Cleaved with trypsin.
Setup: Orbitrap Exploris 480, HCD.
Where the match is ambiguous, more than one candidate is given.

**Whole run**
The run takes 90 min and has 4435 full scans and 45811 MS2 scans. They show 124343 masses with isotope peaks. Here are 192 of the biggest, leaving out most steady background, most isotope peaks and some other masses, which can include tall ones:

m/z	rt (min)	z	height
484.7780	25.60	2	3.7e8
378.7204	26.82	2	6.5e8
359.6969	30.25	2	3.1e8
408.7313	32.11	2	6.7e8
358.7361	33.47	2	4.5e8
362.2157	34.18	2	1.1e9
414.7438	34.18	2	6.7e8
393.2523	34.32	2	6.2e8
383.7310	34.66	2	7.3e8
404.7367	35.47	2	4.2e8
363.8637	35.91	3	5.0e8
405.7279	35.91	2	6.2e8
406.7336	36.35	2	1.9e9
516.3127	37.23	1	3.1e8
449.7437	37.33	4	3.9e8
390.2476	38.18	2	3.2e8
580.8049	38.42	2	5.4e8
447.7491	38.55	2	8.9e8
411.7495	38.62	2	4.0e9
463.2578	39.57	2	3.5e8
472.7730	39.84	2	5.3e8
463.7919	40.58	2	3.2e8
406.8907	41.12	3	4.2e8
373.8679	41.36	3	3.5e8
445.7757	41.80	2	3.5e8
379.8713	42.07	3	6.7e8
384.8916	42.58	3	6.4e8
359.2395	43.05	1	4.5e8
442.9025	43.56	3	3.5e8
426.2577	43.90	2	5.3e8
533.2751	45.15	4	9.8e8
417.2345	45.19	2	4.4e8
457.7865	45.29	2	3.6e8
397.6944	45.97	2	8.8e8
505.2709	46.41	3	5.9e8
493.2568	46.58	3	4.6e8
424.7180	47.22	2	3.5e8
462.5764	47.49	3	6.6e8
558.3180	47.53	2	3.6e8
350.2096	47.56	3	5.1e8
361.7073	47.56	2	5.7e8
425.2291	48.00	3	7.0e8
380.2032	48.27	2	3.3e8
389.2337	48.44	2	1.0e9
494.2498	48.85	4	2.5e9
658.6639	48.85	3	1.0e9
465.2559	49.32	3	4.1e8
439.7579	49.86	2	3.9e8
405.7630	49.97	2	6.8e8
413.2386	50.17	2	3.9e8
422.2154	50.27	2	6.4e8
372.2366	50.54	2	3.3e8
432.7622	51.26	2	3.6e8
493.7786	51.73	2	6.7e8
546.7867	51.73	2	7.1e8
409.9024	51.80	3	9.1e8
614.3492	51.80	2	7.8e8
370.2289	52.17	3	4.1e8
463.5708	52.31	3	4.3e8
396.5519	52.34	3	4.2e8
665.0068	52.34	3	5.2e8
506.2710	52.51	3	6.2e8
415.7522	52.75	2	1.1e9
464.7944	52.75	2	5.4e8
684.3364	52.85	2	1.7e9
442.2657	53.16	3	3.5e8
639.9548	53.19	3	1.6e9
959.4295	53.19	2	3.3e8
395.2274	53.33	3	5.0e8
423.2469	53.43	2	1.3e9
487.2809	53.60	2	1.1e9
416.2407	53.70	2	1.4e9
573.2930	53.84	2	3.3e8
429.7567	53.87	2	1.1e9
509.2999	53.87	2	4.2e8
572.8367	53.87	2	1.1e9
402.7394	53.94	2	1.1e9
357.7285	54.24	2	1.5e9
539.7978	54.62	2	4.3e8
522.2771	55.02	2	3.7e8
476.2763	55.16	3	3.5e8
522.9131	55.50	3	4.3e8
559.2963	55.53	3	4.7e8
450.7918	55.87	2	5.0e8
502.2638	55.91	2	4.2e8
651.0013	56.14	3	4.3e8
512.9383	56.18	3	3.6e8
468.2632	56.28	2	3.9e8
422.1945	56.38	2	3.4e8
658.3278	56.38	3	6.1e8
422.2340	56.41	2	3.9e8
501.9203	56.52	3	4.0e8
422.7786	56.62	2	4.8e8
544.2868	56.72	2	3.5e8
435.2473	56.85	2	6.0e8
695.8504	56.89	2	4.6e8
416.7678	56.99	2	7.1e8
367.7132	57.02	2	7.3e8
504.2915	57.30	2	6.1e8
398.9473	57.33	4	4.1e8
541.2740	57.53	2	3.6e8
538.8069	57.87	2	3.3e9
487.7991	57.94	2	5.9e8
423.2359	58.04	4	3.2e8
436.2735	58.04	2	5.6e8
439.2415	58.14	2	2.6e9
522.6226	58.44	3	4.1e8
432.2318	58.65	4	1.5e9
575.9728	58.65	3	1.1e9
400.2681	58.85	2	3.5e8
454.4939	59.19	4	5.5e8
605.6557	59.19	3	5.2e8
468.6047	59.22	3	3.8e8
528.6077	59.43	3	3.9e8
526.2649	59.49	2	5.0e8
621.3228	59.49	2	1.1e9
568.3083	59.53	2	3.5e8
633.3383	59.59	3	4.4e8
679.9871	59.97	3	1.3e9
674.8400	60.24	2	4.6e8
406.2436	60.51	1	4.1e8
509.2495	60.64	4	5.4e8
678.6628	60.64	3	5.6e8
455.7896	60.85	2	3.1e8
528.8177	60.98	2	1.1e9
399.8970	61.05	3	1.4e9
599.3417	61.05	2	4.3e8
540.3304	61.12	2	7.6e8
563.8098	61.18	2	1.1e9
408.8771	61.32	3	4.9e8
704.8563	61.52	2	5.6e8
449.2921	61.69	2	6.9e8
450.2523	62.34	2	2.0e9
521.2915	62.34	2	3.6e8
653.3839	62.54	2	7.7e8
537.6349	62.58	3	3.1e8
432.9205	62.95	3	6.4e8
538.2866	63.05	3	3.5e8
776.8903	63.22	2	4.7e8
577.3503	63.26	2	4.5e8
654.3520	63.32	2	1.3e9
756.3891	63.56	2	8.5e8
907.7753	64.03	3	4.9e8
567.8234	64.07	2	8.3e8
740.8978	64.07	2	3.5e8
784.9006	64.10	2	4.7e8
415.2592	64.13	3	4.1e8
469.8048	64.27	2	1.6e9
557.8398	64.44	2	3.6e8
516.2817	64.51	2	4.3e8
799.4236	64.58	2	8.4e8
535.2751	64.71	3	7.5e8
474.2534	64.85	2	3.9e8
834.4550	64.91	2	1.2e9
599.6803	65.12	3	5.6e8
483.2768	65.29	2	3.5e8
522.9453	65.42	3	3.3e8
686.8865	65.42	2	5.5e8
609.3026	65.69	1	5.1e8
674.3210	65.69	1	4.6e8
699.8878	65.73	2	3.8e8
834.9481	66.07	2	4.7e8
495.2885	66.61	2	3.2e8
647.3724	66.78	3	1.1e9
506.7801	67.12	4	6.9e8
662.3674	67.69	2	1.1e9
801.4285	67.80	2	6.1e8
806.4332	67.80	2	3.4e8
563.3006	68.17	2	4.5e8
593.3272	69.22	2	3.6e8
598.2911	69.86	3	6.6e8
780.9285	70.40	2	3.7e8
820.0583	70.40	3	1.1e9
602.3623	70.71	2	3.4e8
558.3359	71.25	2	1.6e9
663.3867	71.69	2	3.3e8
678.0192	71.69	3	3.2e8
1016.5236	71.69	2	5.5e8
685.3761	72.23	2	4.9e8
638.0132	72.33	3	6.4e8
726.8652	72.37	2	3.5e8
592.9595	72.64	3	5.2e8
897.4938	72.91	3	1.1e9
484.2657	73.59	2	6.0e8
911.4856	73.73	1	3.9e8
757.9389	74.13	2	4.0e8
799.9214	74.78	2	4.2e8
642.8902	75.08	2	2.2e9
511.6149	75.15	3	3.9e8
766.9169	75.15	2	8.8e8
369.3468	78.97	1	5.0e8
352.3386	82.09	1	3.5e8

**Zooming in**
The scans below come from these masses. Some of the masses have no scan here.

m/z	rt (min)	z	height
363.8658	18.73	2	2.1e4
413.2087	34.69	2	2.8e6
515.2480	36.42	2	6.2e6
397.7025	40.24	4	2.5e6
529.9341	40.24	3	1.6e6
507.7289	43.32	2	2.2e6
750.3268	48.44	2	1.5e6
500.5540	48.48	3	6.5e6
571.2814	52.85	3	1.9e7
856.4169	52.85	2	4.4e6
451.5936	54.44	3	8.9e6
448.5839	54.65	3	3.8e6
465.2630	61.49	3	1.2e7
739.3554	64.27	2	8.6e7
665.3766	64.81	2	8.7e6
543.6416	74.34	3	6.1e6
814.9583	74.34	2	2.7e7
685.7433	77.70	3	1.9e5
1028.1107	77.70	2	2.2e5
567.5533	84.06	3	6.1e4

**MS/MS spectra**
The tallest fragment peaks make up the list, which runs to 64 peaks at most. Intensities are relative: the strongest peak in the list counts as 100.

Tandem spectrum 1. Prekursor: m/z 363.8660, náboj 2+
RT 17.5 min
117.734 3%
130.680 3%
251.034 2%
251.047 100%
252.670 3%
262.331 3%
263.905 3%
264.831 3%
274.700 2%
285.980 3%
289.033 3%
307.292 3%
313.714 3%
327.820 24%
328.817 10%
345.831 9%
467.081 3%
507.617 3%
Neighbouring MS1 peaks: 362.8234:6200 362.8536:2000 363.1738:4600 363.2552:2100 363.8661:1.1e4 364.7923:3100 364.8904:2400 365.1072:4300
What each peak is: no ion series assigned
Rank 1: unassigned

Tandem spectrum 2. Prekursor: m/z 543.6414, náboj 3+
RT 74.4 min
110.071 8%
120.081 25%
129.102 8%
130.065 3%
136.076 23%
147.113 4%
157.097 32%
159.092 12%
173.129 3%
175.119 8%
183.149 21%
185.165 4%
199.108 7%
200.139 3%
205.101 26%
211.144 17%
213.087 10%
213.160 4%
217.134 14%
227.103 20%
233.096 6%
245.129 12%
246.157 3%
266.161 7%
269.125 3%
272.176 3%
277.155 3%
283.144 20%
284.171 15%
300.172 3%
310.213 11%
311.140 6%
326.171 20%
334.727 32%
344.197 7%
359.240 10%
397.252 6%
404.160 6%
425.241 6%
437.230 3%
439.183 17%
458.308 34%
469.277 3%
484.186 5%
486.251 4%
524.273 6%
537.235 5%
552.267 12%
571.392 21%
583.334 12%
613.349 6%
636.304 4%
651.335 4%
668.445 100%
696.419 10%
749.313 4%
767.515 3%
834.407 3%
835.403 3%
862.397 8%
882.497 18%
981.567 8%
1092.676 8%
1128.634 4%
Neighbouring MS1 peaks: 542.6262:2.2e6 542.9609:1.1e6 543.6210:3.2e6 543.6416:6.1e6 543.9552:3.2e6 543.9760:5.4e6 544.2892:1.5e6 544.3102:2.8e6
What each peak is: 668.445 [y6] | 458.308 [y4] | 334.727 [y6²⁺] | 120.081 [imm(F)] | 136.076 [imm(Y)] | 571.392 [y5] | 183.149 [int(PL-CO)] | 227.103 [int(PE)] | 283.144 [a2] | 326.171 [int(PDL)] | 211.144 [int(PL)] | 439.183 [int(PEPD)] | 217.134 [int(FP-CO)] | 552.267 [int(PEPDL)] | 245.129 [int(FP)] | 310.213 [int(LVP)] | 359.240 [y3] | 213.087 [int(PD)] | 1092.676 [y10] | 175.119 [y1] | 862.397 [b7] | 199.108 [int(PE-CO)] | 425.241 [int(PDLV)] | 311.140 [b2] | 537.235 [b4] | 651.335 [int(PEPDLV)] | 213.160 [int(LV)] | 749.313 [b6] | 185.165 [int(LV-CO)] | 767.515 [y7] | 835.403 [a7+i] | 246.157 [y2] | 834.407 [a7]
Rank 1: YFPEPDLVPLVIAR (0.99)
Likely co-fragmented peptide: TMGNPFVWIWLHK, charge 3, m/z 543.62; its peaks: 147.113 [y1] | 233.096 [b2] | 284.171 [y2] | 404.160 [b4] | 583.334 [y4] | 696.419 [y5] | 882.497 [y6] | 981.567 [y7] | 1128.634 [y8]

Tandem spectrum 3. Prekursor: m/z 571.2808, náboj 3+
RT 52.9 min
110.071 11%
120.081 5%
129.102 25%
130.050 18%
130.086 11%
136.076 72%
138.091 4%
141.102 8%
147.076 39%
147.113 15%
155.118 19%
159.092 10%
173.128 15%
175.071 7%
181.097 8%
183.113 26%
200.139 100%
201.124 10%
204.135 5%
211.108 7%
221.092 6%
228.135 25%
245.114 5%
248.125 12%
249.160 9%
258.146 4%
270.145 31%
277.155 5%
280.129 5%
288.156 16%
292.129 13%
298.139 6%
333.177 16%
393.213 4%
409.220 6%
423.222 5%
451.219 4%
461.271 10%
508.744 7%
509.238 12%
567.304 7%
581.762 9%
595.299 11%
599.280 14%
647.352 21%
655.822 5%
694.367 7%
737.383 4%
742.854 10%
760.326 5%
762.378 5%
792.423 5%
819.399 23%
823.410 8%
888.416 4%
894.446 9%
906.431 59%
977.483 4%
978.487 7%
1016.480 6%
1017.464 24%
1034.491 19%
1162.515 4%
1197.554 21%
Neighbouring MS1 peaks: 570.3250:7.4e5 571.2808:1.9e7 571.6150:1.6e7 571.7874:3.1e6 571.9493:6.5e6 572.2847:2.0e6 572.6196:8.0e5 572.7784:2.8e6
What each peak is: 200.139 [a2] | 136.076 [imm(Y)] | 906.431 [y8] | 147.076 [int(SS-CO)] | 270.145 [int(LSS-H2O)] | 183.113 [int(LS-H2O)] | 228.135 [b2] | 129.102 [y1-H2O] | 1017.464 [y9-NH3] | 819.399 [y7] | 1197.554 [y10] | 647.352 [y5] | 1034.491 [y9] | 333.177 [y3] | 288.156 [int(LSS)] | 147.113 [y1] | 173.128 [int(LS-CO)] | 599.280 [y10²⁺] | 292.129 [int(YQ)] | 509.238 [y9-NH3²⁺] | 130.086 [y1-NH3] | 742.854 [y13²⁺] | 461.271 [y4] | 159.092 [imm(W)] | 201.124 [int(LS)] | 249.160 [int(LY-CO)] | 211.108 [b2-NH3] | 508.744 [y9-H2O²⁺] | 175.071 [int(SS)] | 1016.480 [y9-H2O] | 298.139 [b3-NH3] | 762.378 [y6] | 655.822 [y11²⁺] | 277.155 [int(LY)] | 258.146 [y2-H2O] | 451.219 [int(SSLY)] | 888.416 [y8-H2O]
Rank 1: NLSSLYQSGDWKGEK (0.99)

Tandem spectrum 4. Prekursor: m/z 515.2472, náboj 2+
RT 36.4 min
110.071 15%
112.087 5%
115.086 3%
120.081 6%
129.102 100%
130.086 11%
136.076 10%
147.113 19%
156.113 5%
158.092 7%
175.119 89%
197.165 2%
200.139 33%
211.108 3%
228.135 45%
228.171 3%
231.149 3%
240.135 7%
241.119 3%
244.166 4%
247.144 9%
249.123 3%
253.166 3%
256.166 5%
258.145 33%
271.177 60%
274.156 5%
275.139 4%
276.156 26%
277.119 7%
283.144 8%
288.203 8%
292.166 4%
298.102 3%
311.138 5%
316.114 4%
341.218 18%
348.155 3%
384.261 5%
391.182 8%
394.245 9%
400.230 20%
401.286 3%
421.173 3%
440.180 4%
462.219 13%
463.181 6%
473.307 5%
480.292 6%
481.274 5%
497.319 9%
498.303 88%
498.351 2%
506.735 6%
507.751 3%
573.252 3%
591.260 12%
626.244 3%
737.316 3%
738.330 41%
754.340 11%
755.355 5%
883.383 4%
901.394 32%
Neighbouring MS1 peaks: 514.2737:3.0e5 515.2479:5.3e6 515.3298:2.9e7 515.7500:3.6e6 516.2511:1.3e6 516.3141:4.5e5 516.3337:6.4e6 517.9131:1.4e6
What each peak is: 129.102 [y1-H2O] | 738.330 [y6] | 258.145 [y2-H2O] | 901.394 [y7] | 276.156 [y2] | 147.113 [y1] | 462.219 [y4] | 591.260 [y5] | 130.086 [y1-NH3] | 754.340 [b6] | 136.076 [imm(Y)] | 391.182 [y3] | 120.081 [imm(F)] | 506.735 [parent-NH3²⁺] | 463.181 [int(FEAD)] | 274.156 [b2-H2O] | 275.139 [b2-NH3] | 316.114 [int(EAD)] | 440.180 [int(YFE)] | 883.383 [b7] | 292.166 [b2] | 737.316 [b6-NH3] | 573.252 [y5-H2O] | 298.102 [int(EAD-H2O)] | 348.155 [int(FEA)]
Rank 1: KYFEADEK (0.99)

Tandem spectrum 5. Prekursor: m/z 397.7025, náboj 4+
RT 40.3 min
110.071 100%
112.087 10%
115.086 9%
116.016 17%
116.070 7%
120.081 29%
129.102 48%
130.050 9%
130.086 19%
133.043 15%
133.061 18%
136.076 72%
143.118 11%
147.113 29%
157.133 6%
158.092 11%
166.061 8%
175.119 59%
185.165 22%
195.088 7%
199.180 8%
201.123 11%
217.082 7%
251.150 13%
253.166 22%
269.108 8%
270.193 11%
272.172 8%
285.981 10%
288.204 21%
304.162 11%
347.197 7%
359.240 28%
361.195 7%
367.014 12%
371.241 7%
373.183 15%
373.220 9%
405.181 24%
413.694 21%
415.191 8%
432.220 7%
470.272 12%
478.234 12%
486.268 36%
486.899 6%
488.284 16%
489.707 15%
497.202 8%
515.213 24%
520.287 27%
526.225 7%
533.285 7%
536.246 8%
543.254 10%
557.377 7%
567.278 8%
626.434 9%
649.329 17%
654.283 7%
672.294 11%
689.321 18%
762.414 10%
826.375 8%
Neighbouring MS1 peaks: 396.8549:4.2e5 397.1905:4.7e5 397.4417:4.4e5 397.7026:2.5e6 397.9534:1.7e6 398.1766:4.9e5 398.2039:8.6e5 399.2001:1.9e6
What each peak is: 110.071 [imm(H)] | 136.076 [imm(Y)] | 175.119 [y1] | 486.268 [b4] | 405.181 [y6-NH3²⁺] | 515.213 [int(EQQE)] | 253.166 [b2-NH3] | 413.694 [y6²⁺] | 689.321 [y5] | 649.329 [b5] | 373.183 [int(RTD)] | 251.150 [int(IH)] | 672.294 [y5-NH3] | 270.193 [b2] | 158.092 [y1-NH3] | 304.162 [y2] | 762.414 [b6] | 543.254 [y4-NH3] | 112.087 [imm(R-NH3)] | 415.191 [y3-NH3] | 826.375 [y6] | 536.246 [int(RTDY)] | 432.220 [y3] | 371.241 [b3] | 217.082 [int(TD)]
Rank 1: LRTDYIHEQQER (0.99)

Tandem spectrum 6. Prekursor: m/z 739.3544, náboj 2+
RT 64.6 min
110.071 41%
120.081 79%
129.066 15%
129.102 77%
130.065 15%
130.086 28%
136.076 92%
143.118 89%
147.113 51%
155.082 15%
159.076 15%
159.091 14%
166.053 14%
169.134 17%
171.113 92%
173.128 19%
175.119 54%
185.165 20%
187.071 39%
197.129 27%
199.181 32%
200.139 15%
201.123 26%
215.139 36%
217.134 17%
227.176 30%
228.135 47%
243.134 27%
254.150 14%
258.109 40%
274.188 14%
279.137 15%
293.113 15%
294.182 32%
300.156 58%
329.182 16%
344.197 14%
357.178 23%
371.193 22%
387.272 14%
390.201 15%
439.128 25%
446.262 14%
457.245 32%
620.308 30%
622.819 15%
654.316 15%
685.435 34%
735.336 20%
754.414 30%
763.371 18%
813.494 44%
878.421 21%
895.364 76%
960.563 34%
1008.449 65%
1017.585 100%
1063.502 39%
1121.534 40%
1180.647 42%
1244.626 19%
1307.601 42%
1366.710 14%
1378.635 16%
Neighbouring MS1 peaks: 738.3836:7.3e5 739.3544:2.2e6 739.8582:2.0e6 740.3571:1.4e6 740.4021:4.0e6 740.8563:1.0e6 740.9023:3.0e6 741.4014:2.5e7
What each peak is: 136.076 [imm(Y)] | 171.113 [b2] | 143.118 [a2] | 120.081 [imm(F)] | 129.102 [y1-H2O] | 895.364 [y6] | 1008.449 [y7] | 300.156 [int(GEL)] | 147.113 [y1] | 228.135 [b3] | 1307.601 [y10] | 1121.534 [y8] | 258.109 [int(AGE)] | 187.071 [int(GE)] | 215.139 [int(EL-CO)] | 457.245 [y3] | 199.181 [int(LL-CO)] | 294.182 [y2] | 227.176 [int(LL)] | 620.308 [y4] | 130.086 [y1-NH3] | 243.134 [int(EL)] | 439.128 [int(C(+57.02)DY)] | 357.178 [b4] | 371.193 [int(AGEL)] | 735.336 [y5] | 329.182 [a4] | 1378.635 [y11] | 129.066 [int(AG)] | 159.076 [int(GE-CO)] | 200.139 [a3]
Rank 1: VAGELLC(+57.02)DYYFK (0.99)

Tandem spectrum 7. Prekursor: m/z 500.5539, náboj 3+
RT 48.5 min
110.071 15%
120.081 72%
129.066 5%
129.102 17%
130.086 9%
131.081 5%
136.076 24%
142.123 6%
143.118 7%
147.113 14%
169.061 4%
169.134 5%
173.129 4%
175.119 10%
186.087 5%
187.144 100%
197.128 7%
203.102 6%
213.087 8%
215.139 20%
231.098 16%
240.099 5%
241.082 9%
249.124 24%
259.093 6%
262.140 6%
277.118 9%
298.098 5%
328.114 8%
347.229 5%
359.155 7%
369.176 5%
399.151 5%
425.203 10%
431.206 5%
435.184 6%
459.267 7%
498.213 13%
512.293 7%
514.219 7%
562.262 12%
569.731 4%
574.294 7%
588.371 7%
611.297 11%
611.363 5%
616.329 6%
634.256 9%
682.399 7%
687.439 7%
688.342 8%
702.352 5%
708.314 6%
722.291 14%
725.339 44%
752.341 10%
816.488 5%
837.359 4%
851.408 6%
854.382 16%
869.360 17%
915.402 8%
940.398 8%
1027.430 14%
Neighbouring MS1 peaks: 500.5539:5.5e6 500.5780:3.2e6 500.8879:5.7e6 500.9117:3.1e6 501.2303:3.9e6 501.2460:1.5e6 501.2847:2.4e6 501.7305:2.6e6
What each peak is: 187.144 [a2] | 120.081 [imm(F)] | 136.076 [imm(Y)] | 215.139 [b2] | 129.102 [y1-H2O] | 869.360 [y6] | 231.098 [int(EE-CO)] | 110.071 [imm(H)] | 722.291 [y5] | 147.113 [y1] | 1027.430 [y8] | 562.262 [y4] | 425.203 [y3] | 634.256 [y10-H2O²⁺] | 241.082 [int(EE-H2O)] | 130.086 [y1-NH3] | 940.398 [y7] | 514.219 [y8²⁺] | 197.128 [b2-H2O] | 262.140 [y2] | 259.093 [int(EE)] | 435.184 [y6²⁺] | 298.098 [int(C(+57.02)H)] | 569.731 [y9-H2O²⁺]
Rank 1: TLEESAFC(+57.02)HYDK (0.99)

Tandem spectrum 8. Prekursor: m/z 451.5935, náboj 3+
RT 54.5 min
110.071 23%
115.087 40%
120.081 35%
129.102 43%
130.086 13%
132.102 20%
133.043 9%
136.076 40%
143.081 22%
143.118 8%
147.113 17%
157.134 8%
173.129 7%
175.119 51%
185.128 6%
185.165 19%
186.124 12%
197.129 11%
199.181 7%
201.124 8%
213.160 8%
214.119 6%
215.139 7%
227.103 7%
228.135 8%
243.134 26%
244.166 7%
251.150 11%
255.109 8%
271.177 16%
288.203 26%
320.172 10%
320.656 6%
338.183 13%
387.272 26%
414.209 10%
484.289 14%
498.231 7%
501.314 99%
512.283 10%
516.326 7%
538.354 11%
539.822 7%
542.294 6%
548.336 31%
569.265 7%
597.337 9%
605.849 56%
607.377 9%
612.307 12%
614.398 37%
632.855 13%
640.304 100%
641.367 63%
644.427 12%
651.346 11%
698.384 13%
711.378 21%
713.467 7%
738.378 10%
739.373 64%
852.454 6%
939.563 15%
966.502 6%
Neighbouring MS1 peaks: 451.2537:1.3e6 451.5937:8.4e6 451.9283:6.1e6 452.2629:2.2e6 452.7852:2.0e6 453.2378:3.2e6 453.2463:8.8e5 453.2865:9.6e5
What each peak is: 640.304 [b6] | 501.314 [y4] | 739.373 [b7] | 641.367 [y11²⁺] | 605.849 [y10²⁺] | 175.119 [y1] | 115.087 [a2] | 614.398 [y5] | 548.336 [y9²⁺] | 288.203 [y2] | 387.272 [y3] | 143.081 [b2] | 711.378 [a7] | 185.165 [int(VL-CO)] | 271.177 [y2-NH3] | 939.563 [y8] | 484.289 [y4-NH3] | 632.855 [y11-NH3²⁺] | 186.124 [int(NV-CO)] | 612.307 [a6] | 414.209 [b4] | 597.337 [y10-NH3²⁺] | 213.160 [int(VL)] | 228.135 [int(LN)] | 713.467 [y6] | 539.822 [y9-NH3²⁺] | 227.103 [int(PE)] | 498.231 [int(DRPE)] | 214.119 [int(NV)] | 852.454 [b8] | 966.502 [b9] | 320.656 [b6²⁺]
Rank 1: AADRPEVLNVIR (0.99)

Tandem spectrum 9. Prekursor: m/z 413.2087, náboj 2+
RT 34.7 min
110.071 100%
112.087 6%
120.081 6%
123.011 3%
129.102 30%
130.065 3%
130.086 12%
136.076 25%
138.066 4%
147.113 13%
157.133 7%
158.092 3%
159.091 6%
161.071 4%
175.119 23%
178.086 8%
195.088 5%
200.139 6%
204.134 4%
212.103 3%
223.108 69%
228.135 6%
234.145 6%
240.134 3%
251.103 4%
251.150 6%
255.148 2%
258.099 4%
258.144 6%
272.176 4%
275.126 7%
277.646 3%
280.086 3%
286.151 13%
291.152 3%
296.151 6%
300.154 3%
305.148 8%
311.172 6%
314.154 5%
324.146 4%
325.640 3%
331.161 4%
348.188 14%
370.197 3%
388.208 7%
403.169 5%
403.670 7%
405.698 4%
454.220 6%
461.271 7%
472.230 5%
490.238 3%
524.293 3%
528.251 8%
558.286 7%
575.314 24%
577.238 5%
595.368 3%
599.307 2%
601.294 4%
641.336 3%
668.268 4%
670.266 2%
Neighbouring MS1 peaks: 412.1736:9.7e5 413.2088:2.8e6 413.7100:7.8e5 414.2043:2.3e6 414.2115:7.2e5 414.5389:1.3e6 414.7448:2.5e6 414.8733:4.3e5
What each peak is: 223.108 [a2] | 129.102 [y1-H2O] | 136.076 [imm(Y)] | 575.314 [y5] | 348.188 [y3] | 147.113 [y1] | 130.086 [y1-NH3] | 461.271 [y4] | 558.286 [y5-NH3] | 234.145 [y2] | 331.161 [y3-NH3] | 251.103 [b2]
Rank 1: SYNINSK (0.99)

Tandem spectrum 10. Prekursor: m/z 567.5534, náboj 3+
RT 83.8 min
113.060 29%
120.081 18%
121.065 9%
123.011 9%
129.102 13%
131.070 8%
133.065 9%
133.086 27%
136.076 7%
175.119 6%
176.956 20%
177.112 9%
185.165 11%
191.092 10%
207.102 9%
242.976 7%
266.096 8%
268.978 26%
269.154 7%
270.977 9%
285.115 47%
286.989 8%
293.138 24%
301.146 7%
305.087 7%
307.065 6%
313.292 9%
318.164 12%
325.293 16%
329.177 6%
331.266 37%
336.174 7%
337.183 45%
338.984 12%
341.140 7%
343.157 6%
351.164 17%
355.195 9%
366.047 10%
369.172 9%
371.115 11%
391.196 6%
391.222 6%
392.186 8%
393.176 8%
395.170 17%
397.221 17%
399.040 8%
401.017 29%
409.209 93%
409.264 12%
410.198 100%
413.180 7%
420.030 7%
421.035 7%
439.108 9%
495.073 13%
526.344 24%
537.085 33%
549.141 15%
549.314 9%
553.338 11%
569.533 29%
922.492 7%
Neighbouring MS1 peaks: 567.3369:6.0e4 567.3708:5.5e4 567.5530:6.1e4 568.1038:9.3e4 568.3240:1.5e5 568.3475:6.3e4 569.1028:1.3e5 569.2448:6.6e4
What each peak is: no ion series assigned
Rank 1: no peptide assigned

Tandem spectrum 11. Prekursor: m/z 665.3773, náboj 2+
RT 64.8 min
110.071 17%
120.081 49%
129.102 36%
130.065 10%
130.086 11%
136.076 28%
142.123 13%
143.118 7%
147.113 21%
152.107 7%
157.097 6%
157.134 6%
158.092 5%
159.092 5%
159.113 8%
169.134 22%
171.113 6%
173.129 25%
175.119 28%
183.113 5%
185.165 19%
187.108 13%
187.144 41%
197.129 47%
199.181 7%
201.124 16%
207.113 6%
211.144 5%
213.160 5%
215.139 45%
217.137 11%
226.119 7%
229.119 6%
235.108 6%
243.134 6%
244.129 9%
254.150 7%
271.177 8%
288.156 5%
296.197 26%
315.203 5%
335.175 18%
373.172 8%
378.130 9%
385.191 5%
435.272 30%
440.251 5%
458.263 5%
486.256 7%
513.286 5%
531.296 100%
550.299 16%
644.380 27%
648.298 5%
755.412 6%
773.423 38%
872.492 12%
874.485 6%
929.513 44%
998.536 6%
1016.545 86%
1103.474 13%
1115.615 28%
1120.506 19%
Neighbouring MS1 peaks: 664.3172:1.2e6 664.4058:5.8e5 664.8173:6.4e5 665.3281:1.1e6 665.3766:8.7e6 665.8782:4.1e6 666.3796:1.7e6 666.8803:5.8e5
What each peak is: 531.296 [y5] | 1016.545 [y10] | 197.129 [b2-H2O] | 215.139 [b2] | 929.513 [y9] | 187.144 [a2] | 773.423 [y7] | 129.102 [y1-H2O] | 1115.615 [y11] | 644.380 [y6] | 296.197 [b3-H2O] | 173.129 [int(TV-CO)] | 147.113 [y1] | 335.175 [y3] | 201.124 [int(TV)] | 187.108 [int(VS)] | 872.492 [y8] | 130.086 [y1-NH3] | 244.129 [int(VSG)] | 373.172 [int(SGVE)] | 159.113 [int(VS-CO)] | 254.150 [int(PVG)] | 226.119 [int(VSG-H2O)] | 229.119 [int(VE)] | 755.412 [y7-H2O] | 243.134 [int(EL)] | 998.536 [y10-H2O] | 157.097 [int(GV)] | 440.251 [b5-H2O] | 211.144 [int(LP)] | 385.191 [int(PVGM)] | 183.113 [int(TV-H2O)] | 458.263 [b5] | 288.156 [int(TVS)]
Rank 1: LTVSGVELPVGMK (0.99)

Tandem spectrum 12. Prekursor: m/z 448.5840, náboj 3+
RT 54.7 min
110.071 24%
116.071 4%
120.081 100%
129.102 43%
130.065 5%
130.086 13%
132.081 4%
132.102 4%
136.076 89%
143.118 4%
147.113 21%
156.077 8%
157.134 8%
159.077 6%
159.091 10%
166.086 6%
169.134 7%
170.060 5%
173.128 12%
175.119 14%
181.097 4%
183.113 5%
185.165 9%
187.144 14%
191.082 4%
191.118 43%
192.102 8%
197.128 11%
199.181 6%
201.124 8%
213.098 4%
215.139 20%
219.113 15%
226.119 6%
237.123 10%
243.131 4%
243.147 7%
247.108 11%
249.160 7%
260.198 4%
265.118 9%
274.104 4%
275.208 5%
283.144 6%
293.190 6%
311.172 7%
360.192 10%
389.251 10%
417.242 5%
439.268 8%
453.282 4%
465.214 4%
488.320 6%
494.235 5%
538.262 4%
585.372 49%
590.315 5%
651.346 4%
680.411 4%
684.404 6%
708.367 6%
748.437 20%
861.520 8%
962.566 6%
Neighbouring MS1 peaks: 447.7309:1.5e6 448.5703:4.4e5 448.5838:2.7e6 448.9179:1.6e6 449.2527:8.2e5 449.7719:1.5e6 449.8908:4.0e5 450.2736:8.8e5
What each peak is: 120.081 [imm(F)] | 136.076 [imm(Y)] | 585.372 [y5] | 129.102 [y1-H2O] | 191.118 [a2] | 147.113 [y1] | 215.139 [int(TL)] | 748.437 [y6] | 219.113 [b2] | 187.144 [int(TL-CO)] | 130.086 [y1-NH3] | 247.108 [int(YT-H2O)] | 197.128 [int(PV)] | 389.251 [y3] | 237.123 [int(YT-CO)] | 360.192 [int(YPV)] | 265.118 [int(YT)] | 861.520 [y7] | 439.268 [int(PVNK)] | 169.134 [int(PV-CO)] | 311.172 [int(PVN)] | 243.147 [int(NK)] | 293.190 [y5²⁺] | 488.320 [y4] | 962.566 [y8] | 590.315 [b10-H2O²⁺] | 275.208 [y2] | 465.214 [b4-H2O]
Rank 1: AFYTLYPVNKK (0.99)

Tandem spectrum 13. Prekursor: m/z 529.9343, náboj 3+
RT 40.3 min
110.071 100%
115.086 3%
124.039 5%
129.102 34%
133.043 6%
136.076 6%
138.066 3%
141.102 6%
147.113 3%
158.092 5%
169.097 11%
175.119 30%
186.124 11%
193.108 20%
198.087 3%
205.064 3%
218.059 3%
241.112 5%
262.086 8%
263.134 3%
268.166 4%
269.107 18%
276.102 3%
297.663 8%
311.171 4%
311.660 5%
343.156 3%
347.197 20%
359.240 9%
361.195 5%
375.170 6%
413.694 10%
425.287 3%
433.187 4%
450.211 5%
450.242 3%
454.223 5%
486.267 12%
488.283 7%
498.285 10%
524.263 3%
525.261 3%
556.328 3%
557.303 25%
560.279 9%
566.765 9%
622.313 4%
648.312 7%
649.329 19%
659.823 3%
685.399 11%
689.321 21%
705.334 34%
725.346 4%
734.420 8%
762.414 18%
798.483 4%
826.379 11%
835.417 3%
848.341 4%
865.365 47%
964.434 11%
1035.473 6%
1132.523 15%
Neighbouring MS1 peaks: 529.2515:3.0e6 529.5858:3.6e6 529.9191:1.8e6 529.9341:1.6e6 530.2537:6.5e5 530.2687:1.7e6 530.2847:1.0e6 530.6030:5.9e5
The same neutral mass as scan 5, in a different charge state and at about the same time. Recurring here: scan 5's b4, b5, b6, y1, y5, y6 and y6²⁺.
What each peak is: 110.071 [imm(H)] | 175.119 [y1] | 689.321 [y5] | 649.329 [b5] | 762.414 [b6] | 486.267 [b4] | 186.124 [b3²⁺] | 826.379 [y6] | 413.694 [y6²⁺] | 560.279 [y4] | 734.420 [a6] | 136.076 [imm(Y)] | 158.092 [y1-NH3] | 450.242 [b7²⁺] | 524.263 [parent-NH3³⁺]
Rank 1: LRTDYIHEQQER (0.99)
Likely co-fragmented peptide: HMGKPAVC(+57.02)GC(+57.02)EALR, charge 3, m/z 529.25; its peaks: 269.107 [b2] | 359.240 [y3] | 454.223 [b4] | 488.283 [y4] | 622.313 [b6] | 648.312 [y5] | 705.334 [y6] | 865.365 [y7] | 964.434 [y8] | 1035.473 [y9] | 1132.523 [y10]

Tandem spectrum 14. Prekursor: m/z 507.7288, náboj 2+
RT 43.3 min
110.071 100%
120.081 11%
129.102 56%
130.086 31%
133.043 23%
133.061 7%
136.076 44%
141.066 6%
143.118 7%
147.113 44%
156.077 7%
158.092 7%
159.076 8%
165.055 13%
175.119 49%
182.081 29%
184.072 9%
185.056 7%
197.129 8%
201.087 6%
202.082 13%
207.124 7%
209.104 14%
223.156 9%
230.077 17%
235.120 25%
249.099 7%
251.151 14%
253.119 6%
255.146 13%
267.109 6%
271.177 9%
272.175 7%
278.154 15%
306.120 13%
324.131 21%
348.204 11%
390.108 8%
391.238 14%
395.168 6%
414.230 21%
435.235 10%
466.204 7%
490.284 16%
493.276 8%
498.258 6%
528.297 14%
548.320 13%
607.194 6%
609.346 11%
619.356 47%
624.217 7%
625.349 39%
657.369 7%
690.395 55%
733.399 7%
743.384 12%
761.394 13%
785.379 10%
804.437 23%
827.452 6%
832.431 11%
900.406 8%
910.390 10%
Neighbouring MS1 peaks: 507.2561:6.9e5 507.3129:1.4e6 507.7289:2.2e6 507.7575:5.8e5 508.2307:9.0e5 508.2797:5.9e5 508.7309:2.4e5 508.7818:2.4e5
What each peak is: 110.071 [imm(H)] | 129.102 [y1-H2O] | 147.113 [y1] | 625.349 [y5] | 130.086 [y1-NH3] | 133.043 [imm(C(cam))] | 230.077 [b2] | 278.154 [y2] | 391.238 [y3] | 528.297 [y4] | 202.082 [a2] | 348.204 [int(PHI)] | 785.379 [y6] | 390.108 [b3] | 900.406 [y7] | 624.217 [b5] | 607.194 [b5-NH3]
Rank 1: NDC(+57.02)PHIMK (0.99)

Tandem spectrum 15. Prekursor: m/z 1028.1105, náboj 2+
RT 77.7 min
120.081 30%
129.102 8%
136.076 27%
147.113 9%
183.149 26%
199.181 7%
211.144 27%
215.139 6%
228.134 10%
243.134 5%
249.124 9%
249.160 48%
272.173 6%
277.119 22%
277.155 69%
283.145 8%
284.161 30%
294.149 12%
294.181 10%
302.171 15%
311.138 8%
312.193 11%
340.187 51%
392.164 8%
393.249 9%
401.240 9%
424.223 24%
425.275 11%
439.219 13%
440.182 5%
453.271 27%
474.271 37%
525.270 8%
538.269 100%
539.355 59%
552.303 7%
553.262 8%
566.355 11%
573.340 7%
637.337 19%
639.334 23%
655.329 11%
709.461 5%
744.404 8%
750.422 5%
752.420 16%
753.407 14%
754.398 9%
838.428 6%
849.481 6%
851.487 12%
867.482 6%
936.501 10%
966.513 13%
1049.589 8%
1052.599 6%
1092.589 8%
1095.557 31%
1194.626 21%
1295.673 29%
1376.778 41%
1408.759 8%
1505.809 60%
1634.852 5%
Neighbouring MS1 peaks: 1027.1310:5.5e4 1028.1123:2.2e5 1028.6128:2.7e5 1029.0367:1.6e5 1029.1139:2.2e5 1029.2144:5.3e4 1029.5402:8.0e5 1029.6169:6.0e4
What each peak is: 539.355 [y5] | 1376.778 [y13] | 566.355 [b5] | 425.275 [y4-NH3] | 147.113 [y1] | 129.102 [y1-H2O] | 199.181 [a2] | 1052.599 [y10] | 709.461 [y7]
Rank 1: IIPLEIPNIDDLGLPPVVK (0.90)

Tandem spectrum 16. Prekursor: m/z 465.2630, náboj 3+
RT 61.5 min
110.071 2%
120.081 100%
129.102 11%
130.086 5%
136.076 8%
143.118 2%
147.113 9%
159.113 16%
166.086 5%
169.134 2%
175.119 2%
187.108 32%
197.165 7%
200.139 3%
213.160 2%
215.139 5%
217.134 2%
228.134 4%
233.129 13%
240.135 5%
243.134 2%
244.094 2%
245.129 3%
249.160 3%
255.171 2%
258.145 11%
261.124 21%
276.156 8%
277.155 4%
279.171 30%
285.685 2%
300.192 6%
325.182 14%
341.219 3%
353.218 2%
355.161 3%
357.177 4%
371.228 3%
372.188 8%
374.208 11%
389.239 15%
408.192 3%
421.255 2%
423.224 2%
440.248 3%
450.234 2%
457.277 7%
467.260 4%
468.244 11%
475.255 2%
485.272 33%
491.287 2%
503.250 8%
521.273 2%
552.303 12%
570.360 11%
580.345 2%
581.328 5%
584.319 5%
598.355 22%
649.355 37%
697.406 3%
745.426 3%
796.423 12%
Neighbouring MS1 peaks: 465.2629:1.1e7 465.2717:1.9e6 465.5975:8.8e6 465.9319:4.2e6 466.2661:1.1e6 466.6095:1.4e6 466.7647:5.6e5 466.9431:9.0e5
What each peak is: 120.081 [imm(F)] | 649.355 [y5] | 485.272 [b4] | 598.355 [b5] | 261.124 [int(PY)] | 389.239 [y3] | 325.182 [y5²⁺] | 233.129 [int(PY-CO)] | 796.423 [y6] | 552.303 [y4] | 258.145 [b2] | 468.244 [b4-NH3] | 374.208 [int(PYL)] | 570.360 [a5] | 129.102 [y1-H2O] | 147.113 [y1] | 276.156 [y2] | 136.076 [imm(Y)] | 503.250 [int(PYLE)] | 372.188 [b3] | 457.277 [a4] | 130.086 [y1-NH3] | 581.328 [b5-NH3] | 240.135 [b2-H2O] | 215.139 [int(LE-CO)] | 277.155 [int(YL)] | 357.177 [int(ENL)] | 467.260 [b4-H2O] | 228.134 [int(NL)] | 245.129 [int(FP)] | 200.139 [int(NL-CO)] | 371.228 [y3-H2O] | 249.160 [int(YL-CO)] | 408.192 [int(FPY)] | 341.219 [int(NLI)] | 745.426 [b6] | 355.161 [b3-NH3] | 521.273 [int(IFPY)] | 243.134 [int(LE)] | 244.094 [int(EN)] | 217.134 [int(FP-CO)] | 580.345 [b5-H2O]
Rank 1: KENLIFPYLEK (0.99)

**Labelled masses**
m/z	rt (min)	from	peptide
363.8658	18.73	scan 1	no label
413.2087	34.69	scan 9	SYNINSK
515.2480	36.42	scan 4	KYFEADEK
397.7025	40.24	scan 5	LRTDYIHEQQER
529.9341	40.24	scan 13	LRTDYIHEQQER
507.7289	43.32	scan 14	NDC(+57.02)PHIMK
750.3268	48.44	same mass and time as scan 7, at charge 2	TLEESAFC(+57.02)HYDK
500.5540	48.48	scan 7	TLEESAFC(+57.02)HYDK
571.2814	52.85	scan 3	NLSSLYQSGDWKGEK
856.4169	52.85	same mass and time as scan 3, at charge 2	NLSSLYQSGDWKGEK
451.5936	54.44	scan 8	AADRPEVLNVIR
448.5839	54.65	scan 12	AFYTLYPVNKK
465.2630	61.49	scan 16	KENLIFPYLEK
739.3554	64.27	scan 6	VAGELLC(+57.02)DYYFK
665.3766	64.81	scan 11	LTVSGVELPVGMK
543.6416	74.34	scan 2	YFPEPDLVPLVIAR
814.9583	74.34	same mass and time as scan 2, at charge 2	YFPEPDLVPLVIAR
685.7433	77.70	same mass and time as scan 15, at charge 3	IIPLEIPNIDDLGLPPVVK
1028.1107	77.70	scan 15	IIPLEIPNIDDLGLPPVVK
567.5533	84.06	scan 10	no label